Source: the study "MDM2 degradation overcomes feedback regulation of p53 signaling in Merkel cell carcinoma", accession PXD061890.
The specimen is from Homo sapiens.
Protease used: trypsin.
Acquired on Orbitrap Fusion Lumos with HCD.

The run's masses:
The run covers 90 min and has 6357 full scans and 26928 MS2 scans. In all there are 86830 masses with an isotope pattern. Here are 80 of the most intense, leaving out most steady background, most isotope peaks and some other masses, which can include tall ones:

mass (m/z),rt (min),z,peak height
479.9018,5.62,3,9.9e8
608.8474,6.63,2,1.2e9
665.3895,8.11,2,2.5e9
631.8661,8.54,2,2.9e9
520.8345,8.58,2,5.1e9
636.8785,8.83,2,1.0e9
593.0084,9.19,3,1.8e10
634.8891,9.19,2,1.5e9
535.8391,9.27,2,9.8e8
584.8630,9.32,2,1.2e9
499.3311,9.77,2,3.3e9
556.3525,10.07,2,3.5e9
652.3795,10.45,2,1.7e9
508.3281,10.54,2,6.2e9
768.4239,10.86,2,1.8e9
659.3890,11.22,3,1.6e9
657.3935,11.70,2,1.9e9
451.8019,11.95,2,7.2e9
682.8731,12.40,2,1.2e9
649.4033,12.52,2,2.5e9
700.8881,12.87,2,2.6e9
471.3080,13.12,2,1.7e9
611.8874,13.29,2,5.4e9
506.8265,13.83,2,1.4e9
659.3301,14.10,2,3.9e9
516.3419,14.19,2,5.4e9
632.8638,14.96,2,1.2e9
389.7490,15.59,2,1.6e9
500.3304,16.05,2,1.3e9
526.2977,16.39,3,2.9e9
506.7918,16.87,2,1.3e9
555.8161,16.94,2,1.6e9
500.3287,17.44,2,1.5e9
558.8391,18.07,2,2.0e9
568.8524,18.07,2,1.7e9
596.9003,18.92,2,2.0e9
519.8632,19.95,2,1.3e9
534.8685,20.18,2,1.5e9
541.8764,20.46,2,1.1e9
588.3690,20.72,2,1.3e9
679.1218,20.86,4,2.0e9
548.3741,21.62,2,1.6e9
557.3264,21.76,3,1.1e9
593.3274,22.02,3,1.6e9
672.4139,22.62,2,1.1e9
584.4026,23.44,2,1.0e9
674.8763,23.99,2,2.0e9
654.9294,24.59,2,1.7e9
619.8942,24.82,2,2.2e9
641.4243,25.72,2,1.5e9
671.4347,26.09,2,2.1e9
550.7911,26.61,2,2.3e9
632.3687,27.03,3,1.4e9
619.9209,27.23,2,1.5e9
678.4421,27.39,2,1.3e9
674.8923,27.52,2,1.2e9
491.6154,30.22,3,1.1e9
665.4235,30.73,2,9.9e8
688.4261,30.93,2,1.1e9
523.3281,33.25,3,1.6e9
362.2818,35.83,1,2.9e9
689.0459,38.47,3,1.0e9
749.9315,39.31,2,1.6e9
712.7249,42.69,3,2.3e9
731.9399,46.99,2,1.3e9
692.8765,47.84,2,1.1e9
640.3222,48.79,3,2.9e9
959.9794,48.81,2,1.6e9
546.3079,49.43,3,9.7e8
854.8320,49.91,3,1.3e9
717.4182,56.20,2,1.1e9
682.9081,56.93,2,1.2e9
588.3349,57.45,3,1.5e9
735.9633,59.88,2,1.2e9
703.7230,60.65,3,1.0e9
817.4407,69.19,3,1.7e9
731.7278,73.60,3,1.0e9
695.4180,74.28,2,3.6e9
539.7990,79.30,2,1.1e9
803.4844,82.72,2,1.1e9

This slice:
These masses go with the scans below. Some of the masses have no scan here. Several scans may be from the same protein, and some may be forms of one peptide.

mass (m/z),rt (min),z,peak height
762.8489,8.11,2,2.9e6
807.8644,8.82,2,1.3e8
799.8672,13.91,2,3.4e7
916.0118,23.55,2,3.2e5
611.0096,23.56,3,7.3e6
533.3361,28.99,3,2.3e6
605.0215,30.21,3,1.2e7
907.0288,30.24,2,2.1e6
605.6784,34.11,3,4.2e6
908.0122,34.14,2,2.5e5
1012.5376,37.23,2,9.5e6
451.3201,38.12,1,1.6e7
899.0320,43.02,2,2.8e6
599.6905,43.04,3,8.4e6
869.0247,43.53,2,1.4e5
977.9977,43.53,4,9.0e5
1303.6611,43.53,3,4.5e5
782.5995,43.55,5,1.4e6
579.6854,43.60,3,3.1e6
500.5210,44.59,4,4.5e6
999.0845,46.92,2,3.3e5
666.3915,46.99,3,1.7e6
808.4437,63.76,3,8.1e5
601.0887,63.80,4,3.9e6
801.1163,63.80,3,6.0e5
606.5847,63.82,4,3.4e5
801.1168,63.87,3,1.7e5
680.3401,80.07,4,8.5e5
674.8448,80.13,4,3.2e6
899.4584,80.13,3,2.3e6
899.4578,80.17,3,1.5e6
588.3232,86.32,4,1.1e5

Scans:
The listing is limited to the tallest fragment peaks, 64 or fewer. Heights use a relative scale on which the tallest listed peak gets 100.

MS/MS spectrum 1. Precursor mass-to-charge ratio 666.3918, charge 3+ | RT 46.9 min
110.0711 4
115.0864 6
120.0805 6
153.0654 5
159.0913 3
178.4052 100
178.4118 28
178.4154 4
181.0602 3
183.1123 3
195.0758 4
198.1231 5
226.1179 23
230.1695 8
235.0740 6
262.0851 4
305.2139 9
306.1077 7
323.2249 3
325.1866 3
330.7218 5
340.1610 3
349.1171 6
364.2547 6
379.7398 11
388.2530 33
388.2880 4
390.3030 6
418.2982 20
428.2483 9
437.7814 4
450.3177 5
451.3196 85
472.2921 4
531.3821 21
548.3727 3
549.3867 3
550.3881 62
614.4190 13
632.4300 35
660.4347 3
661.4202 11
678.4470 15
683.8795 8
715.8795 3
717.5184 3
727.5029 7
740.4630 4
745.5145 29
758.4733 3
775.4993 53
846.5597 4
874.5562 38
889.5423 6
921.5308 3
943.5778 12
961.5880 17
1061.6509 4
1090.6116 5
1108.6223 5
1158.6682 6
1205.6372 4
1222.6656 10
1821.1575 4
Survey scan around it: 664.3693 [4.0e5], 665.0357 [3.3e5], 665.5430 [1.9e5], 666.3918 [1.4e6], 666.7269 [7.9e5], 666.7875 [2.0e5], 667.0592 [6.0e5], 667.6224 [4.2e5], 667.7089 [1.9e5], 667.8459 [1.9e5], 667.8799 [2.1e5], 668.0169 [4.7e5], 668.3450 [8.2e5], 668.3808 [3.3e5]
Possible peptides:
1) (+304.21)-ILTLESM(+15.99)NPQVK(+304.21)	99%
Fragment matches:
451.3196  y1
550.3881  y2
678.4470  y3
775.4993  y4
388.2530  y4 2+
889.5423  y5
418.2982  b1
531.3821  b2
632.4300  b3
745.5145  b4
874.5562  b5
961.5880  b6
1108.6223  b7
1222.6656  b8
660.4347  y3-H2O
661.4202  y3-NH3
758.4733  y4-NH3
379.7398  y4-NH3 2+
614.4190  b3-H2O
727.5029  b4-H2O
943.5778  b6-H2O
1090.6116  b7-H2O
1158.6682  b8-CH4SO
1205.6372  b8-NH3
390.3030  a1
717.5184  a4
846.5597  a5
198.1231  int(PQ-CO)
226.1179  int(PQ)
235.0740  int(SM(+15.99))
262.0851  int(M(+15.99)N)
325.1866  int(PQV)
340.1610  int(NPQ)
349.1171  int(SM(+15.99)N)
305.2139  cleaved tag

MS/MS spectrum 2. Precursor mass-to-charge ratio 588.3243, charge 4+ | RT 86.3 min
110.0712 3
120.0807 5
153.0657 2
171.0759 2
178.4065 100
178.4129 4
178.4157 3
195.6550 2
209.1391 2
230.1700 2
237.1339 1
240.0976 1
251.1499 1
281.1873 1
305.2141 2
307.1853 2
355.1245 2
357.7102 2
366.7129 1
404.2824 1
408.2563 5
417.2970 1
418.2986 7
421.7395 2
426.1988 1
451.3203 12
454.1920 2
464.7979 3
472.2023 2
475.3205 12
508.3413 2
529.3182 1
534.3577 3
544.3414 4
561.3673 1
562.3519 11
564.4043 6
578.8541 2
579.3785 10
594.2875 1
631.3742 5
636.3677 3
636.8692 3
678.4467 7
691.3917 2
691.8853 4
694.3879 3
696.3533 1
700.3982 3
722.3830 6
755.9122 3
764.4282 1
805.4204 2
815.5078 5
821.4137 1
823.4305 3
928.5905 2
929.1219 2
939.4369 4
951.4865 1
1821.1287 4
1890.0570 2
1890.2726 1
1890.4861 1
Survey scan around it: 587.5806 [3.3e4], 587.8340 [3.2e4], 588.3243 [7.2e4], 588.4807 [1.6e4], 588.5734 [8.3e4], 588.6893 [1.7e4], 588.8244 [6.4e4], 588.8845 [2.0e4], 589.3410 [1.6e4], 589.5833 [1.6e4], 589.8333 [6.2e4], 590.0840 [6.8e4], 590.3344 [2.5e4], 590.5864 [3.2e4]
Possible peptides:
1) (+304.21)-IGSC(+57.02)TQQDVELHVQK(+304.21)	99%
Fragment matches:
451.3203  y1
579.3785  y2
678.4467  y3
815.5078  y4
408.2563  y4 2+
928.5905  y5
464.7979  y5 2+
529.3182  y6 2+
578.8541  y7 2+
636.3677  y8 2+
700.3982  y9 2+
764.4282  y10 2+
418.2986  b1
475.3205  b2
562.3519  b3
722.3830  b4
823.4305  b5
951.4865  b6
561.3673  y2-H2O
691.3917  y9-H2O 2+
691.8853  y9-NH3 2+
755.9122  y10-NH3 2+
544.3414  b3-H2O
805.4204  b5-H2O
534.3577  a3
694.3879  a4
472.2023  int(QDVE)
110.0712  Imm-H
305.2141  cleaved tag
636.8692  y8 2+ 13C

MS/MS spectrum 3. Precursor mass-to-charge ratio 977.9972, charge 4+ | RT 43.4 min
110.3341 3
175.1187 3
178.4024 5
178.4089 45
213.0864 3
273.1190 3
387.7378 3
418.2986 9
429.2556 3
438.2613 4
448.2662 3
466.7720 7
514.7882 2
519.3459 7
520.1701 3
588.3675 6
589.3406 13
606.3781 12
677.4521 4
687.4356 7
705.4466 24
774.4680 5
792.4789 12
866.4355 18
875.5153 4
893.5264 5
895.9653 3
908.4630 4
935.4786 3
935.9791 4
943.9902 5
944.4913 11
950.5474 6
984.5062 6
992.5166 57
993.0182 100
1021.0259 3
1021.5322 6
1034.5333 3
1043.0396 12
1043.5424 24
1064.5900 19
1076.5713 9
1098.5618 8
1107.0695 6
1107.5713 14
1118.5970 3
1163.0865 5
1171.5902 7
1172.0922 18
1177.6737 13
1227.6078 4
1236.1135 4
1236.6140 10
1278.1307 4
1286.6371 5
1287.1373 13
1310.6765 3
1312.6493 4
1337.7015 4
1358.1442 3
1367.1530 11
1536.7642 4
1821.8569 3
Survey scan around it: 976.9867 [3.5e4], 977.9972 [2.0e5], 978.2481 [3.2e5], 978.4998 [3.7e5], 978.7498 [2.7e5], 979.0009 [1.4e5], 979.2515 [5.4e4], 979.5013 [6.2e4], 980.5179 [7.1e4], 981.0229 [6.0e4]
Possible peptides:
1) (+304.21)-ITSVSTGNLC(+57.02)TEEQTPPPRPEAYPIPTQTYTR	99%
Fragment matches:
175.1187  y1
866.4355  y7
1076.5713  y9
1310.6765  y11
1536.7642  y13
943.9902  y16 2+
992.5166  y17 2+
1043.0396  y18 2+
1107.0695  y19 2+
1171.5902  y20 2+
1236.1135  y21 2+
1286.6371  y22 2+
418.2986  b1
519.3459  b2
606.3781  b3
705.4466  b4
792.4789  b5
893.5264  b6
950.5474  b7
1064.5900  b8
1177.6737  b9
1337.7015  b10
935.4786  y16-NH3 2+
1034.5333  y18-NH3 2+
1098.5618  y19-NH3 2+
1163.0865  y20-NH3 2+
1227.6078  y21-NH3 2+
1278.1307  y22-NH3 2+
1358.1442  y23-NH3 2+
588.3675  b3-H2O
687.4356  b4-H2O
774.4680  b5-H2O
875.5153  b6-H2O
677.4521  a4
273.1190  int(TGN)
448.2662  int(PPPR)
520.1701  int(C(+57.02)TEE)
935.9791  y16-NH3 2+ 13C
944.4913  y16 2+ 13C
993.0182  y17 2+ 13C
1043.5424  y18 2+ 13C
1107.5713  y19 2+ 13C
1172.0922  y20 2+ 13C
1236.6140  y21 2+ 13C
1287.1373  y22 2+ 13C

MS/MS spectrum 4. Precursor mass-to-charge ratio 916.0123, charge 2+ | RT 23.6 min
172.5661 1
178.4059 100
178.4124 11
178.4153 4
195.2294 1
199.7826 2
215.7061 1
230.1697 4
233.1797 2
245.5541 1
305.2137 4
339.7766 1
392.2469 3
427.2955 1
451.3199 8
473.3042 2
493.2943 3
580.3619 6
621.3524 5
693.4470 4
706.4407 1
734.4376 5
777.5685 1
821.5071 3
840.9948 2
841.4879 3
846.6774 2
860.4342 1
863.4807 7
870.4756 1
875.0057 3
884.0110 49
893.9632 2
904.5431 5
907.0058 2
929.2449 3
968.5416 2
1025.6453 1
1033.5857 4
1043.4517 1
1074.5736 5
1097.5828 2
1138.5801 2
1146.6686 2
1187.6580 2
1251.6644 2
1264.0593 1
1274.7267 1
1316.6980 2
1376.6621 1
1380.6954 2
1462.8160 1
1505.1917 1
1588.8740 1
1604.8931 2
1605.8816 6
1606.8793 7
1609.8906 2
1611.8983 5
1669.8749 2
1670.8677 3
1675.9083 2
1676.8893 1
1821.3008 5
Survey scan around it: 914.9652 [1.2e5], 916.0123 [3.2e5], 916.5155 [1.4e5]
Possible peptides:
1) (+304.21)-STQLEM(+15.99)QLEK(+304.21)	99%
Fragment matches:
451.3199  y1
580.3619  y2
693.4470  y3
821.5071  y4
968.5416  y5
1097.5828  y6
392.2469  b1
493.2943  b2
621.3524  b3
734.4376  b4
863.4807  b5
1138.5801  b7
1251.6644  b8
1380.6954  b9
904.5431  y5-CH4SO
1033.5857  y6-CH4SO
1146.6686  y7-CH4SO
1274.7267  y8-CH4SO
1074.5736  b7-CH4SO
1187.6580  b8-CH4SO
1316.6980  b9-CH4SO
706.4407  a4
884.0110  parent-CH4SO 2+
907.0058  parent-H2O 2+
305.2137  cleaved tag

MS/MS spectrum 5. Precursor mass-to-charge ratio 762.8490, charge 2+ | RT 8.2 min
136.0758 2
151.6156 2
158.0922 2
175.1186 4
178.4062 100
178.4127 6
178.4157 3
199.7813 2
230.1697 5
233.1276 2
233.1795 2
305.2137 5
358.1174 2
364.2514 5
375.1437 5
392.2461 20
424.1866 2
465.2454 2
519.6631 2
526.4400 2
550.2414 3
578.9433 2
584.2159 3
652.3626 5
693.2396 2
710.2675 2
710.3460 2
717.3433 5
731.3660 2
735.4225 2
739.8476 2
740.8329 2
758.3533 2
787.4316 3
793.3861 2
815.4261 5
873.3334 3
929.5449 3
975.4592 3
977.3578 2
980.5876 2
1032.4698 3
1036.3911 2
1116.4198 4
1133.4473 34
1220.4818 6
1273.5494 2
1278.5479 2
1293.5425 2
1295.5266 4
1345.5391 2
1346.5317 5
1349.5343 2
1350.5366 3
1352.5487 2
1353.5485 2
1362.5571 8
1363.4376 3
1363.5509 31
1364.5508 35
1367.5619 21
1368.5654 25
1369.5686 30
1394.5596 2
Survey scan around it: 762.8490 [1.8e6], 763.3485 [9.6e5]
Possible peptides:
1) (+304.21)-SPYYC(+57.02)GTC(+57.02)GR	99%
Fragment matches:
175.1186  y1
550.2414  y5
710.2675  y6
873.3334  y7
1036.3911  y8
1133.4473  y9
392.2461  b1
652.3626  b3
815.4261  b4
975.4592  b5
1032.4698  b6
1293.5425  b8
158.0922  y1-NH3
375.1437  y3-NH3
693.2396  y6-NH3
1116.4198  y9-NH3
364.2514  a1
787.4316  a4
424.1866  int(PYY)
584.2159  int(PYYC(+57.02))
136.0758  Imm-Y
305.2137  cleaved tag

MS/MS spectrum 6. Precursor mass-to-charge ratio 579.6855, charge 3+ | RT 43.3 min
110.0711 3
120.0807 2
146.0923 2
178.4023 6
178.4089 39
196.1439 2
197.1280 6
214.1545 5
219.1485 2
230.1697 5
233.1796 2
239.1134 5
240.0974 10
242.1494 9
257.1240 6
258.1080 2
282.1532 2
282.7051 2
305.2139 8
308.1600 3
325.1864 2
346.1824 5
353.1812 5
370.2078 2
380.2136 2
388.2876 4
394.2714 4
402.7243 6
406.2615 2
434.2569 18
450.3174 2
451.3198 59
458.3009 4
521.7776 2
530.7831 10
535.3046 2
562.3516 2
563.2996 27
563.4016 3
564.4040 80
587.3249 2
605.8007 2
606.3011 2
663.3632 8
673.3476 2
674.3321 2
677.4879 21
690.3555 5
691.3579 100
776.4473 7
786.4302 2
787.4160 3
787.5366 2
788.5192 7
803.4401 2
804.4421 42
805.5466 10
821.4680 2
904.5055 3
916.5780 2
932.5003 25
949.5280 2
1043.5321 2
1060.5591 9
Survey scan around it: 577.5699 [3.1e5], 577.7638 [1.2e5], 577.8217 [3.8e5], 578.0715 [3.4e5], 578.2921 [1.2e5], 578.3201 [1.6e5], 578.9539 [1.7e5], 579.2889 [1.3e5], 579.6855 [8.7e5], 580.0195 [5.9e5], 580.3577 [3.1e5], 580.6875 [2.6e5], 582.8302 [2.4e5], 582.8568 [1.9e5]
Possible peptides:
1) (+304.21)-EEQLQQILK(+304.21)	99%
Fragment matches:
451.3198  y1
564.4040  y2
282.7051  y2 2+
677.4879  y3
805.5466  y4
434.2569  b1
563.2996  b2
691.3579  b3
804.4421  b4
932.5003  b5
1060.5591  b6
787.5366  y4-H2O
788.5192  y4-NH3
916.5780  y5-NH3
673.3476  b3-H2O
674.3321  b3-NH3
786.4302  b4-H2O
787.4160  b4-NH3
1043.5321  b6-NH3
406.2615  a1
535.3046  a2
663.3632  a3
776.4473  a4
904.5055  a5
214.1545  int(QL-CO)
240.0974  int(EQ-H2O)
242.1494  int(QL)
257.1240  int(QQ)
258.1080  int(EQ)
370.2078  int(QLQ)
305.2139  cleaved tag

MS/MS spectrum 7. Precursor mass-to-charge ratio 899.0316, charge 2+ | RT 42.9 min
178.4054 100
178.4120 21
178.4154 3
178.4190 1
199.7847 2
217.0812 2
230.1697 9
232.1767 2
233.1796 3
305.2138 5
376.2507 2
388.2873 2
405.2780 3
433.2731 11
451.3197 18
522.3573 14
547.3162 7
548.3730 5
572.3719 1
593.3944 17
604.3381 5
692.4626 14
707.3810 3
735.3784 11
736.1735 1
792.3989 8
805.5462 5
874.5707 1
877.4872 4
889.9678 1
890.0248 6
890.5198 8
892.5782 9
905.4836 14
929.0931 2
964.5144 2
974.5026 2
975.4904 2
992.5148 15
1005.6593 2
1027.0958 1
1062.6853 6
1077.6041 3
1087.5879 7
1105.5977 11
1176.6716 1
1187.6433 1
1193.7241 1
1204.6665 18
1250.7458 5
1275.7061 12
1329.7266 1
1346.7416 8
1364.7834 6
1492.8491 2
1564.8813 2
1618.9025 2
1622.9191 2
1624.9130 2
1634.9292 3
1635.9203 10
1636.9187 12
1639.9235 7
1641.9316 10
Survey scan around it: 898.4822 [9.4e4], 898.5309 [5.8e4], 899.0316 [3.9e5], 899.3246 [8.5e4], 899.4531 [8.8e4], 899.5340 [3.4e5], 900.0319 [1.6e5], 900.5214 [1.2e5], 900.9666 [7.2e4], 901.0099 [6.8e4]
Possible peptides:
1) (+304.21)-QNGMGLSIVAAK(+304.21)	99%
Fragment matches:
451.3197  y1
522.3573  y2
593.3944  y3
692.4626  y4
805.5462  y5
892.5782  y6
1005.6593  y7
1062.6853  y8
1193.7241  y9
1250.7458  y10
1364.7834  y11
433.2731  b1
547.3162  b2
604.3381  b3
735.3784  b4
792.3989  b5
905.4836  b6
992.5148  b7
1105.5977  b8
1204.6665  b9
1275.7061  b10
1346.7416  b11
874.5707  y6-H2O
974.5026  b7-H2O
975.4904  b7-NH3
1087.5879  b8-H2O
1187.6433  b9-NH3
1329.7266  b11-NH3
405.2780  a1
707.3810  a4
877.4872  a6
964.5144  a7
1077.6041  a8
1176.6716  a9
890.0248  parent-H2O 2+
890.5198  parent-NH3 2+
305.2138  cleaved tag

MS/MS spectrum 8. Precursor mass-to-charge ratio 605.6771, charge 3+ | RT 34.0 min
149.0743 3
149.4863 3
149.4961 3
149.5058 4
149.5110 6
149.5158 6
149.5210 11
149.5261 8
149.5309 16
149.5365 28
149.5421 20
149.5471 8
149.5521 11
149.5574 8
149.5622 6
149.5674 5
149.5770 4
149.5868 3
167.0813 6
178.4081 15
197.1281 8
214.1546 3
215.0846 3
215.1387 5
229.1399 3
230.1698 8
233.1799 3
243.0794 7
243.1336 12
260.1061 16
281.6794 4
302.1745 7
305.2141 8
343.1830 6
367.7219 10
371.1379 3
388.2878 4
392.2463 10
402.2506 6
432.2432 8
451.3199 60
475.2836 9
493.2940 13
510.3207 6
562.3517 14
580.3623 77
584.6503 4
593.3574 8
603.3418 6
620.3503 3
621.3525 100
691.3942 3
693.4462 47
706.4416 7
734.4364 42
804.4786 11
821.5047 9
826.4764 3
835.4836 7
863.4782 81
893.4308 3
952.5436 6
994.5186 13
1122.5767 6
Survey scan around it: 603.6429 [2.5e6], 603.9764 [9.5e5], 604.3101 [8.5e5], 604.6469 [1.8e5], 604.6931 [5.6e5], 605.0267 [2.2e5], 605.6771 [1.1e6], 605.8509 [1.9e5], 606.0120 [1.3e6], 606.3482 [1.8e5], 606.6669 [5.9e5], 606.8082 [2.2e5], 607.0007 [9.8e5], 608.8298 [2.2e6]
Against scan 4, the neutral mass is about 16.00 Da lighter. Recurring here: that scan's b2, b3, b4, b5, y1, y2, y3 and y4. Moved by the same mass: that scan's b7 to 1122.5767, y5 to 952.5436.
Possible peptides:
1) (+304.21)-STQLEMQLEK(+304.21)	99%
Fragment matches:
451.3199  y1
580.3623  y2
693.4462  y3
821.5047  y4
952.5436  y5
392.2463  b1
493.2940  b2
621.3525  b3
734.4364  b4
863.4782  b5
994.5186  b6
1122.5767  b7
562.3517  y2-H2O
281.6794  y2-H2O 2+
804.4786  y4-NH3
402.2506  y4-H2O 2+
475.2836  b2-H2O
603.3418  b3-H2O
593.3574  a3
706.4416  a4
835.4836  a5
215.1387  int(LE-CO)
243.1336  int(LE)
260.1061  int(MQ)
305.2141  cleaved tag

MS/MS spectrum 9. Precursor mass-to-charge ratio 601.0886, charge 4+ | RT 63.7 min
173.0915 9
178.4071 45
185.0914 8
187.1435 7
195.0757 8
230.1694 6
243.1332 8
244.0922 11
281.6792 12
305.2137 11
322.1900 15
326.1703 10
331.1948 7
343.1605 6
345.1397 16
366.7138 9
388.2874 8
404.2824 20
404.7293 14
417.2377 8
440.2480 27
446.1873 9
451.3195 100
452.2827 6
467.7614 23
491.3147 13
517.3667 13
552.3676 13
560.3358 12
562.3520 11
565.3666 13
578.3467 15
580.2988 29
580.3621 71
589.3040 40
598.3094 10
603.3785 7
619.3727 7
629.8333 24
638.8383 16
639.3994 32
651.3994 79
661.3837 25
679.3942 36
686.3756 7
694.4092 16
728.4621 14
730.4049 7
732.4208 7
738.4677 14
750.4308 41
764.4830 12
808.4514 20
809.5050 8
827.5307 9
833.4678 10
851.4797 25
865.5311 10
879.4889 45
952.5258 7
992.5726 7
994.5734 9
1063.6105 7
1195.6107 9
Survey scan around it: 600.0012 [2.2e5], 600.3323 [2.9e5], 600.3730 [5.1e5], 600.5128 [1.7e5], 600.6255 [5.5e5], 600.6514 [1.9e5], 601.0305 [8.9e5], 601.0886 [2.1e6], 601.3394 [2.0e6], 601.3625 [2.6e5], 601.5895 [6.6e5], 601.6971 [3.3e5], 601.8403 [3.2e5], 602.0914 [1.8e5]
Possible peptides:
1) (+304.21)-VSSTATTQDVIETLAEK(+304.21)	99%
Fragment matches:
451.3195  y1
580.3621  y2
651.3994  y3
764.4830  y4
865.5311  y5
994.5734  y6
661.3837  y9 2+
404.2824  b1
491.3147  b2
578.3467  b3
679.3942  b4
750.4308  b5
851.4797  b6
952.5258  b7
1195.6107  b9
562.3520  y2-H2O
281.6792  y2-H2O 2+
560.3358  b3-H2O
732.4208  b5-H2O
833.4678  b6-H2O
173.0915  int(TA)
243.1332  int(IE)
244.0922  int(QD)
343.1605  int(QDV)
345.1397  int(TQD)
446.1873  int(TTQD)
305.2137  cleaved tag

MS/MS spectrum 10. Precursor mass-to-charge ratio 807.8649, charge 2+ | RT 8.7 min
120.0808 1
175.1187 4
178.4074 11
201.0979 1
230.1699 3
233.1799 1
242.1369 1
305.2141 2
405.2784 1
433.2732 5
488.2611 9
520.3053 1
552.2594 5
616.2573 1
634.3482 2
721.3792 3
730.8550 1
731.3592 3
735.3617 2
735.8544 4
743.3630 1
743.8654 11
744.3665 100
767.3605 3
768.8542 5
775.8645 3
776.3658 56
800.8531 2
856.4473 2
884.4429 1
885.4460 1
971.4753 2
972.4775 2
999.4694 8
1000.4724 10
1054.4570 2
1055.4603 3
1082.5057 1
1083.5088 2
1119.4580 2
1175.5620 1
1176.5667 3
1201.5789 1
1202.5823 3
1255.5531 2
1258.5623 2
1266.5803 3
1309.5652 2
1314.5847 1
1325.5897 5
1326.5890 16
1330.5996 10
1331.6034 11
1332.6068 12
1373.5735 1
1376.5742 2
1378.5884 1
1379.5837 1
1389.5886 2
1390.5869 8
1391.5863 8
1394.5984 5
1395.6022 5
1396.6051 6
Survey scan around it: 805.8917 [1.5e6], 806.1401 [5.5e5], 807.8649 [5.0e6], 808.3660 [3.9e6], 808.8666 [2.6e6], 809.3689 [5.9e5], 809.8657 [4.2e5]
Possible peptides:
1) (+304.21)-QSNSYDM(+15.99)FM(+15.99)R	90%
Fragment matches:
175.1187  y1
616.2573  y4
433.2732  b1
520.3053  b2
634.3482  b3
721.3792  b4
884.4429  b5
999.4694  b6
552.2594  y4-CH4SO
1082.5057  b7-CH4SO
405.2784  a1
856.4473  a5
971.4753  a6
775.8645  parent-CH4SO 2+
120.0808  Imm-F
305.2141  cleaved tag
972.4775  a6 13C
1000.4724  b6 13C

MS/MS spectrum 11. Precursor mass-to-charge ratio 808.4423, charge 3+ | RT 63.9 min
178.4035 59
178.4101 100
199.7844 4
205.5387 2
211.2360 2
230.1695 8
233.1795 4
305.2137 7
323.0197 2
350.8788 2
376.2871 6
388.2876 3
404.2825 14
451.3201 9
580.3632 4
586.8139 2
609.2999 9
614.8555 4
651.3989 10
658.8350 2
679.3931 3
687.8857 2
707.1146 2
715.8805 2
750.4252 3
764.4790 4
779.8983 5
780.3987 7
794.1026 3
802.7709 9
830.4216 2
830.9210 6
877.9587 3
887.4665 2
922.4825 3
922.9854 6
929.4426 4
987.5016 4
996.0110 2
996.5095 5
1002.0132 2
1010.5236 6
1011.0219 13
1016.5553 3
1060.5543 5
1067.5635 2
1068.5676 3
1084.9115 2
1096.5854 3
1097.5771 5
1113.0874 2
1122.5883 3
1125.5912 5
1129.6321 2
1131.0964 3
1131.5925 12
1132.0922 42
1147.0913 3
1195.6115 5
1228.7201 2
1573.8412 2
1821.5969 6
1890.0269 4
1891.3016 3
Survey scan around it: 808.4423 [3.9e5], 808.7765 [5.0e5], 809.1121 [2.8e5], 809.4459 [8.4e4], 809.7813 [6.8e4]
Compared with scan 9, the neutral mass is about 21.98 Da heavier. Recurring here: that scan's b1, b4, b5, b9, y1, y2, y3 and y4. Shifted by that mass: scan 9's y6 to 1016.5553.
Possible peptides:
1) (+304.21)-VSSTATTQDVIETLAEK(+304.21) with a sodium ion in place of a proton (+21.982 Da) (unlocalised)	90%
Fragment matches:
451.3201  y1
580.3632  y2
651.3989  y3
764.4790  y4
1016.5553  y6
1129.6321  y7
1228.7201  y8
614.8555  y8 2+
1010.5236  y16 2+
404.2825  b1
679.3931  b4
750.4252  b5
1195.6115  b9
1002.0132  y16-NH3 2+
376.2871  a1
802.7709  parent-NH3 3+
305.2137  cleaved tag
1011.0219  y16 2+ 13C

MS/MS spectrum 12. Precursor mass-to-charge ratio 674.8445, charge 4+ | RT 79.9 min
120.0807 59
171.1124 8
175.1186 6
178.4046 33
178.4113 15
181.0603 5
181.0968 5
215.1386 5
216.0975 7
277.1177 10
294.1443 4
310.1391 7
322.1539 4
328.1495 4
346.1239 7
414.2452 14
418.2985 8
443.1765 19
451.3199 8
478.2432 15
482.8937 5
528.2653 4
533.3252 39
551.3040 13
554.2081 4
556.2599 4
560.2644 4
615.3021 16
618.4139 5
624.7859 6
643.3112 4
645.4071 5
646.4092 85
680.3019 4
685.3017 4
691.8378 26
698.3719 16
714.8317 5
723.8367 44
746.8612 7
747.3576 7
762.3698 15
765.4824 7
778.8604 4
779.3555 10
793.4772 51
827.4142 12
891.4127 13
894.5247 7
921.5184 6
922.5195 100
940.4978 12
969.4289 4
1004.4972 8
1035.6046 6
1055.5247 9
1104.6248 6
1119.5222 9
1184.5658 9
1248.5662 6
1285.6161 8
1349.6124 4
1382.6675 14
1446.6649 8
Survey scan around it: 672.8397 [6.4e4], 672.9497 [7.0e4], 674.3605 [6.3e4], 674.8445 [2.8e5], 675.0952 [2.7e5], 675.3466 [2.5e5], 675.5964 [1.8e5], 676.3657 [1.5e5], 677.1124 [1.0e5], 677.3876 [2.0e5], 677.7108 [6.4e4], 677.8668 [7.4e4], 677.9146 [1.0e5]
Possible peptides:
1) (+304.21)-LDLFEISQPTEDLEFHGVM(+15.99)R	99%
Fragment matches:
175.1186  y1
322.1539  y2
478.2432  y4
615.3021  y5
762.3698  y6
891.4127  y7
1004.4972  y8
1119.5222  y9
560.2644  y9 2+
1248.5662  y10
624.7859  y10 2+
1349.6124  y11
1446.6649  y12
723.8367  y12 2+
482.8937  y12 3+
418.2985  b1
533.3252  b2
646.4092  b3
793.4772  b4
922.5195  b5
1035.6046  b6
414.2452  y4-CH4SO
551.3040  y5-CH4SO
698.3719  y6-CH4SO
827.4142  y7-CH4SO
940.4978  y8-CH4SO
1055.5247  y9-CH4SO
528.2653  y9-CH4SO 2+
1184.5658  y10-CH4SO
1285.6161  y11-CH4SO
1382.6675  y12-CH4SO
691.8378  y12-CH4SO 2+
714.8317  y12-H2O 2+
778.8604  y13-H2O 2+
779.3555  y13-NH3 2+
1104.6248  b7-H2O
618.4139  a3
765.4824  a4
894.5247  a5
216.0975  int(SQ)
277.1177  int(FE)
310.1391  int(PTE-H2O)
328.1495  int(PTE)
346.1239  int(TED)
443.1765  int(PTED)
556.2599  int(PTEDL)
685.3017  int(PTEDLE)
120.0807  Imm-F

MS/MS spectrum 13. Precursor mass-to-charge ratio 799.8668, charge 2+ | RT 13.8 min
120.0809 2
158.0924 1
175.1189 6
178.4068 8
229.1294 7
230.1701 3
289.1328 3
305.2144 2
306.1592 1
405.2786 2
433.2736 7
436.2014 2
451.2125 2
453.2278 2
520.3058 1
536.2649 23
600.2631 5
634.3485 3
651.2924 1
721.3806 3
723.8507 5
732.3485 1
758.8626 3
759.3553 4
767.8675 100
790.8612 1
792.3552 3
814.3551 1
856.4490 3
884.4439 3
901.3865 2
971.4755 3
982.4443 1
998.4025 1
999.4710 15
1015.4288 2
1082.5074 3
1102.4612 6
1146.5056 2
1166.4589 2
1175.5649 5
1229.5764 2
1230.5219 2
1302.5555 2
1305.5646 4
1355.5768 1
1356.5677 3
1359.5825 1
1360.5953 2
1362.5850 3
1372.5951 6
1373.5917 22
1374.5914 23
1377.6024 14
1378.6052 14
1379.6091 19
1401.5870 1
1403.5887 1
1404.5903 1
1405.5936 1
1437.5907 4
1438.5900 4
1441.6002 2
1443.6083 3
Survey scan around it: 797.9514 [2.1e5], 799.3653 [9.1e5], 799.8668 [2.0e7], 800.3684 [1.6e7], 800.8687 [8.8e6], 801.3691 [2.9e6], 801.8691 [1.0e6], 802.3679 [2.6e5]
Compared with scan 10, the neutral mass is about 16.00 Da lighter. The peaks in common include that scan's b1, b2, b3, b4, b5, b6 and y1. Moved by the same mass: scan 10's y4 to 600.2631.
Possible peptides:
1) (+304.21)-QSNSYDM(+15.99)FMR	99%
Fragment matches:
175.1189  y1
306.1592  y2
453.2278  y3
600.2631  y4
1166.4589  y9
433.2736  b1
520.3058  b2
634.3485  b3
721.3806  b4
884.4439  b5
999.4710  b6
1146.5056  b7
158.0924  y1-NH3
289.1328  y2-NH3
436.2014  y3-NH3
536.2649  y4-CH4SO
651.2924  y5-CH4SO
814.3551  y6-CH4SO
901.3865  y7-CH4SO
1015.4288  y8-CH4SO
1102.4612  y9-CH4SO
982.4443  b6-NH3
1082.5074  b7-CH4SO
1229.5764  b8-CH4SO
405.2786  a1
856.4490  a5
971.4755  a6
767.8675  parent-CH4SO 2+
790.8612  parent-H2O 2+
120.0809  Imm-F
305.2144  cleaved tag

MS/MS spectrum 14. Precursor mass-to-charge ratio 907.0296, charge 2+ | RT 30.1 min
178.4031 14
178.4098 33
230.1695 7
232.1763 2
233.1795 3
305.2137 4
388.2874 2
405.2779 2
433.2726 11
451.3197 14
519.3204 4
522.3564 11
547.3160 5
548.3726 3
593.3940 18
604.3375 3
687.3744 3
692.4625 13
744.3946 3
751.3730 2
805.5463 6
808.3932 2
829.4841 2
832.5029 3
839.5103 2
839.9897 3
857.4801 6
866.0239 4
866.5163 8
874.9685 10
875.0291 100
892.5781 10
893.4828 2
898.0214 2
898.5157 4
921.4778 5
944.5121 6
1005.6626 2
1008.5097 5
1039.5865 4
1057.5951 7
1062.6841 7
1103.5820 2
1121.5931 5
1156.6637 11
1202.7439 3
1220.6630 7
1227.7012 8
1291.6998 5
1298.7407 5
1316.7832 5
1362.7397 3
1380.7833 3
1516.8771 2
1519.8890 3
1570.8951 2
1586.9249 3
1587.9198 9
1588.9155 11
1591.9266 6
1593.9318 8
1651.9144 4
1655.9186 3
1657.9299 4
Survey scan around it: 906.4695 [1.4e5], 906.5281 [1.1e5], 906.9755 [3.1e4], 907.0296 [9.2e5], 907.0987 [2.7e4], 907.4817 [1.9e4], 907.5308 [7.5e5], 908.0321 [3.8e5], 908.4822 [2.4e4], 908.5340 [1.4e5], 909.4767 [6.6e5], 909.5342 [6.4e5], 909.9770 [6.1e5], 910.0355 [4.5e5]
Compared with scan 7, the neutral mass is about 16.00 Da heavier. Recurring here: that scan's y1, y2, y3, y4, y5, y6, y7 and y8. Moved by the same mass: that scan's b4 to 751.3730, b5 to 808.3932, b6 to 921.4778, b7 to 1008.5097, b8 to 1121.5931.
Possible peptides:
1) (+304.21)-QNGM(+15.99)GLSIVAAK(+304.21)	99%
Fragment matches:
451.3197  y1
522.3564  y2
593.3940  y3
692.4625  y4
805.5463  y5
892.5781  y6
1005.6626  y7
1062.6841  y8
1380.7833  y11
433.2726  b1
547.3160  b2
604.3375  b3
751.3730  b4
808.3932  b5
921.4778  b6
1008.5097  b7
1121.5931  b8
1220.6630  b9
1291.6998  b10
1362.7397  b11
1202.7439  y10-CH4SO
1316.7832  y11-CH4SO
687.3744  b4-CH4SO
744.3946  b5-CH4SO
857.4801  b6-CH4SO
944.5121  b7-CH4SO
1057.5951  b8-CH4SO
1103.5820  b8-H2O
1156.6637  b9-CH4SO
1227.7012  b10-CH4SO
1298.7407  b11-CH4SO
405.2779  a1
519.3204  a2
893.4828  a6
875.0291  parent-CH4SO 2+
898.0214  parent-H2O 2+
898.5157  parent-NH3 2+
305.2137  cleaved tag

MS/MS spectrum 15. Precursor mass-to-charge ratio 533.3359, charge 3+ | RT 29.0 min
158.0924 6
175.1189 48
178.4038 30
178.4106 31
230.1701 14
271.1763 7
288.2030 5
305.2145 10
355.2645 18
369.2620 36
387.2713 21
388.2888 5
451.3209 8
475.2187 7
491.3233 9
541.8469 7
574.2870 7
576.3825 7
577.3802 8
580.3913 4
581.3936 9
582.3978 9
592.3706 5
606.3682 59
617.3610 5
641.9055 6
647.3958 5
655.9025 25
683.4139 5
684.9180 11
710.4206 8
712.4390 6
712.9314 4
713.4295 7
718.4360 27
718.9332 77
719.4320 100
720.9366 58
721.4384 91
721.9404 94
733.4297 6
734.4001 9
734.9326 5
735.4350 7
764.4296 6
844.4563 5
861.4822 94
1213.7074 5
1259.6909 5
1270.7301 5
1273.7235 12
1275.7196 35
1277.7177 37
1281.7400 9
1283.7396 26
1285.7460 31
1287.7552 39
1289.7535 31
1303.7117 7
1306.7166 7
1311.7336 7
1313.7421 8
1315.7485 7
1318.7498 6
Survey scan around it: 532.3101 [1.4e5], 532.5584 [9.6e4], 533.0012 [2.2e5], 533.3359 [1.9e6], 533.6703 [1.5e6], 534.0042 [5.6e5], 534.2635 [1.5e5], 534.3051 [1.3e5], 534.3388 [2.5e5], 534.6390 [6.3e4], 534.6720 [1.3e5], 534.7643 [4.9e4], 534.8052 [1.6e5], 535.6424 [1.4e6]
Possible peptides:
1) (+304.21)-K(+304.21)PFTEVIR	99%
Fragment matches:
175.1189  y1
288.2030  y2
387.2713  y3
617.3610  y5
764.4296  y6
861.4822  y7
369.2620  b1 2+
491.3233  b3 2+
541.8469  b4 2+
606.3682  b5 2+
655.9025  b6 2+
712.4390  b7 2+
158.0924  y1-NH3
271.1763  y2-NH3
844.4563  y7-NH3
475.2187  int(PFTE)
574.2870  int(PFTEV)
305.2145  cleaved tag

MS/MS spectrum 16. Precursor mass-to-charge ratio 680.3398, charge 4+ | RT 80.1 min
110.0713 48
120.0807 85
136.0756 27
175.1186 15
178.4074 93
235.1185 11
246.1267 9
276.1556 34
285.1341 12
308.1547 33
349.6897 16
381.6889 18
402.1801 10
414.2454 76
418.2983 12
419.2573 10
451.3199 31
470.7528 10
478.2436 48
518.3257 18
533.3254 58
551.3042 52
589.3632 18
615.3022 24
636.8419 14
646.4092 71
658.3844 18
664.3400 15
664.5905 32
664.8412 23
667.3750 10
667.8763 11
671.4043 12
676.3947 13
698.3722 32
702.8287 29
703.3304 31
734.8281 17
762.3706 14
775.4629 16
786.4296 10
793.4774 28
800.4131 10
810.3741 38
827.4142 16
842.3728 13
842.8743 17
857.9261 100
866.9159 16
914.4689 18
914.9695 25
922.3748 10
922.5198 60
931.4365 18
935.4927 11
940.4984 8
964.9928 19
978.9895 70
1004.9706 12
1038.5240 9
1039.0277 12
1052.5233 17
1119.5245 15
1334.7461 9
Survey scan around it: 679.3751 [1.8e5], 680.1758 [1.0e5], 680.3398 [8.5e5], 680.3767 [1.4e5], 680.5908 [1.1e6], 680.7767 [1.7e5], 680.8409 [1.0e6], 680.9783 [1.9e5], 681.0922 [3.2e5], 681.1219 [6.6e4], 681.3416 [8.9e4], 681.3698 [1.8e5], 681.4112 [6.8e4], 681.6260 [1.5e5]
Against scan 12, this peptide measures about 21.98 Da heavier. The peaks in common include scan 12's b3, b4, b5, y1, y4, y5, y6 and y9. Shifted by that mass, divided by the ion's charge: scan 12's y12 2+ to 734.8281.
Possible peptides:
1) (+304.21)-LDLFEISQPTEDLEFHGVM(+15.99)R with a sodium ion in place of a proton (+21.982 Da); the site is not settled	90%
Fragment matches:
175.1186  y1
478.2436  y4
615.3022  y5
308.1547  y5 2+
762.3706  y6
381.6889  y6 2+
1119.5245  y9
734.8281  y12 2+
842.3728  y14 2+
418.2983  b1
533.3254  b2
646.4092  b3
793.4774  b4
922.5198  b5
414.2454  y4-CH4SO
551.3042  y5-CH4SO
276.1556  y5-CH4SO 2+
698.3722  y6-CH4SO
349.6897  y6-CH4SO 2+
827.4142  y7-CH4SO
940.4984  y8-CH4SO
702.8287  y12-CH4SO 2+
810.3741  y14-CH4SO 2+
775.4629  b4-H2O
664.3400  parent-CH4SO 4+
110.0713  Imm-H
120.0807  Imm-F
664.5905  parent-CH4SO 4+ 13C
664.8412  parent-CH4SO 4+ 13C2
703.3304  y12-CH4SO 2+ 13C
842.8743  y14 2+ 13C

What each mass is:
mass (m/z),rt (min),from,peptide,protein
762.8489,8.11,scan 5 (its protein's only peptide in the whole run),(+304.21)-SPYYC(+57.02)GTC(+57.02)GR,ZNF526 (rests on one peptide)
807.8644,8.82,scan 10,(+304.21)-QSNSYDM(+15.99)FM(+15.99)R,DARS1
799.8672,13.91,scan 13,(+304.21)-QSNSYDM(+15.99)FMR,DARS1
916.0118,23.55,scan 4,(+304.21)-STQLEM(+15.99)QLEK(+304.21),MNAT1
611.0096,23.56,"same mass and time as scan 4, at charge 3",(+304.21)-STQLEM(+15.99)QLEK(+304.21),MNAT1
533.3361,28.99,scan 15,(+304.21)-K(+304.21)PFTEVIR,GPT2 (or a close relative)
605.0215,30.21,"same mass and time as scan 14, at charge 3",(+304.21)-QNGM(+15.99)GLSIVAAK(+304.21),AFDN
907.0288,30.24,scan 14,(+304.21)-QNGM(+15.99)GLSIVAAK(+304.21),AFDN
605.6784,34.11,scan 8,(+304.21)-STQLEMQLEK(+304.21),MNAT1
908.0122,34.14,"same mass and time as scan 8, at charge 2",(+304.21)-STQLEMQLEK(+304.21),MNAT1
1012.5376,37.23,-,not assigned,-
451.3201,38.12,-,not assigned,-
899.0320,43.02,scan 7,(+304.21)-QNGMGLSIVAAK(+304.21),AFDN
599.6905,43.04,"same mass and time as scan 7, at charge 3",(+304.21)-QNGMGLSIVAAK(+304.21),AFDN
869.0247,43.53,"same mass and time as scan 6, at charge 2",(+304.21)-EEQLQQILK(+304.21),MNAT1
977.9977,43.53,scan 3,(+304.21)-ITSVSTGNLC(+57.02)TEEQTPPPRPEAYPIPTQTYTR,AFDN
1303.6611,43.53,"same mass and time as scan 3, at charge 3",(+304.21)-ITSVSTGNLC(+57.02)TEEQTPPPRPEAYPIPTQTYTR,AFDN
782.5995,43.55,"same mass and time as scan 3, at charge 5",(+304.21)-ITSVSTGNLC(+57.02)TEEQTPPPRPEAYPIPTQTYTR,AFDN
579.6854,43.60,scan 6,(+304.21)-EEQLQQILK(+304.21),MNAT1
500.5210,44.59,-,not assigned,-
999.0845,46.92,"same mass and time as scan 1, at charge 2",(+304.21)-ILTLESM(+15.99)NPQVK(+304.21),GPT2
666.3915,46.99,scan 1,(+304.21)-ILTLESM(+15.99)NPQVK(+304.21),GPT2
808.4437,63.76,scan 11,(+304.21)-VSSTATTQDVIETLAEK(+304.21) with a sodium ion in place of a proton (+21.982 Da); the site is not settled,AFDN
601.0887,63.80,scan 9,(+304.21)-VSSTATTQDVIETLAEK(+304.21),AFDN
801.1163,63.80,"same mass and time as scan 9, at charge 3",(+304.21)-VSSTATTQDVIETLAEK(+304.21),AFDN
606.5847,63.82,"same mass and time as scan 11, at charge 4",(+304.21)-VSSTATTQDVIETLAEK(+304.21) with a sodium ion in place of a proton (+21.982 Da); the site is not settled,AFDN
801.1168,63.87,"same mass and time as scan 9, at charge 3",(+304.21)-VSSTATTQDVIETLAEK(+304.21),AFDN
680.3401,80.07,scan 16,"(+304.21)-LDLFEISQPTEDLEFHGVM(+15.99)R plus a sodium ion in place of a proton (+21.982 Da), site not determined",AFDN
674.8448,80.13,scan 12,(+304.21)-LDLFEISQPTEDLEFHGVM(+15.99)R,AFDN
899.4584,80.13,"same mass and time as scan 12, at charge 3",(+304.21)-LDLFEISQPTEDLEFHGVM(+15.99)R,AFDN
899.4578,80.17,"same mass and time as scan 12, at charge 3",(+304.21)-LDLFEISQPTEDLEFHGVM(+15.99)R,AFDN
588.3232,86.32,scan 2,(+304.21)-IGSC(+57.02)TQQDVELHVQK(+304.21),DARS1

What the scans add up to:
- Scans 1 and 15: 2 peptides of Alanine aminotransferase 2 (GPT2, Q8TD30). These scans cover residues 47-58 and 85-92 of its 523 residues. 1 of the peptides could also come from a close relative.
- Scans 2, 10 and 13: 2 peptides of Aspartate--tRNA ligase, cytoplasmic (DARS1, P14868). These scans cover residues 127-141 and 412-421 of its 501 residues.
- Scans 3, 7, 9, 11, 12, 14 and 16: 4 peptides of Afadin (AFDN, P55196). These scans cover residues 25-44, 62-78, 1015-1026 and 1197-1228 of its 1824 residues.
- Scans 4, 6 and 8: 2 peptides of CDK-activating kinase assembly factor MAT1 (MNAT1, P51948). These scans cover residues 168-176 and 205-214 of its 309 residues.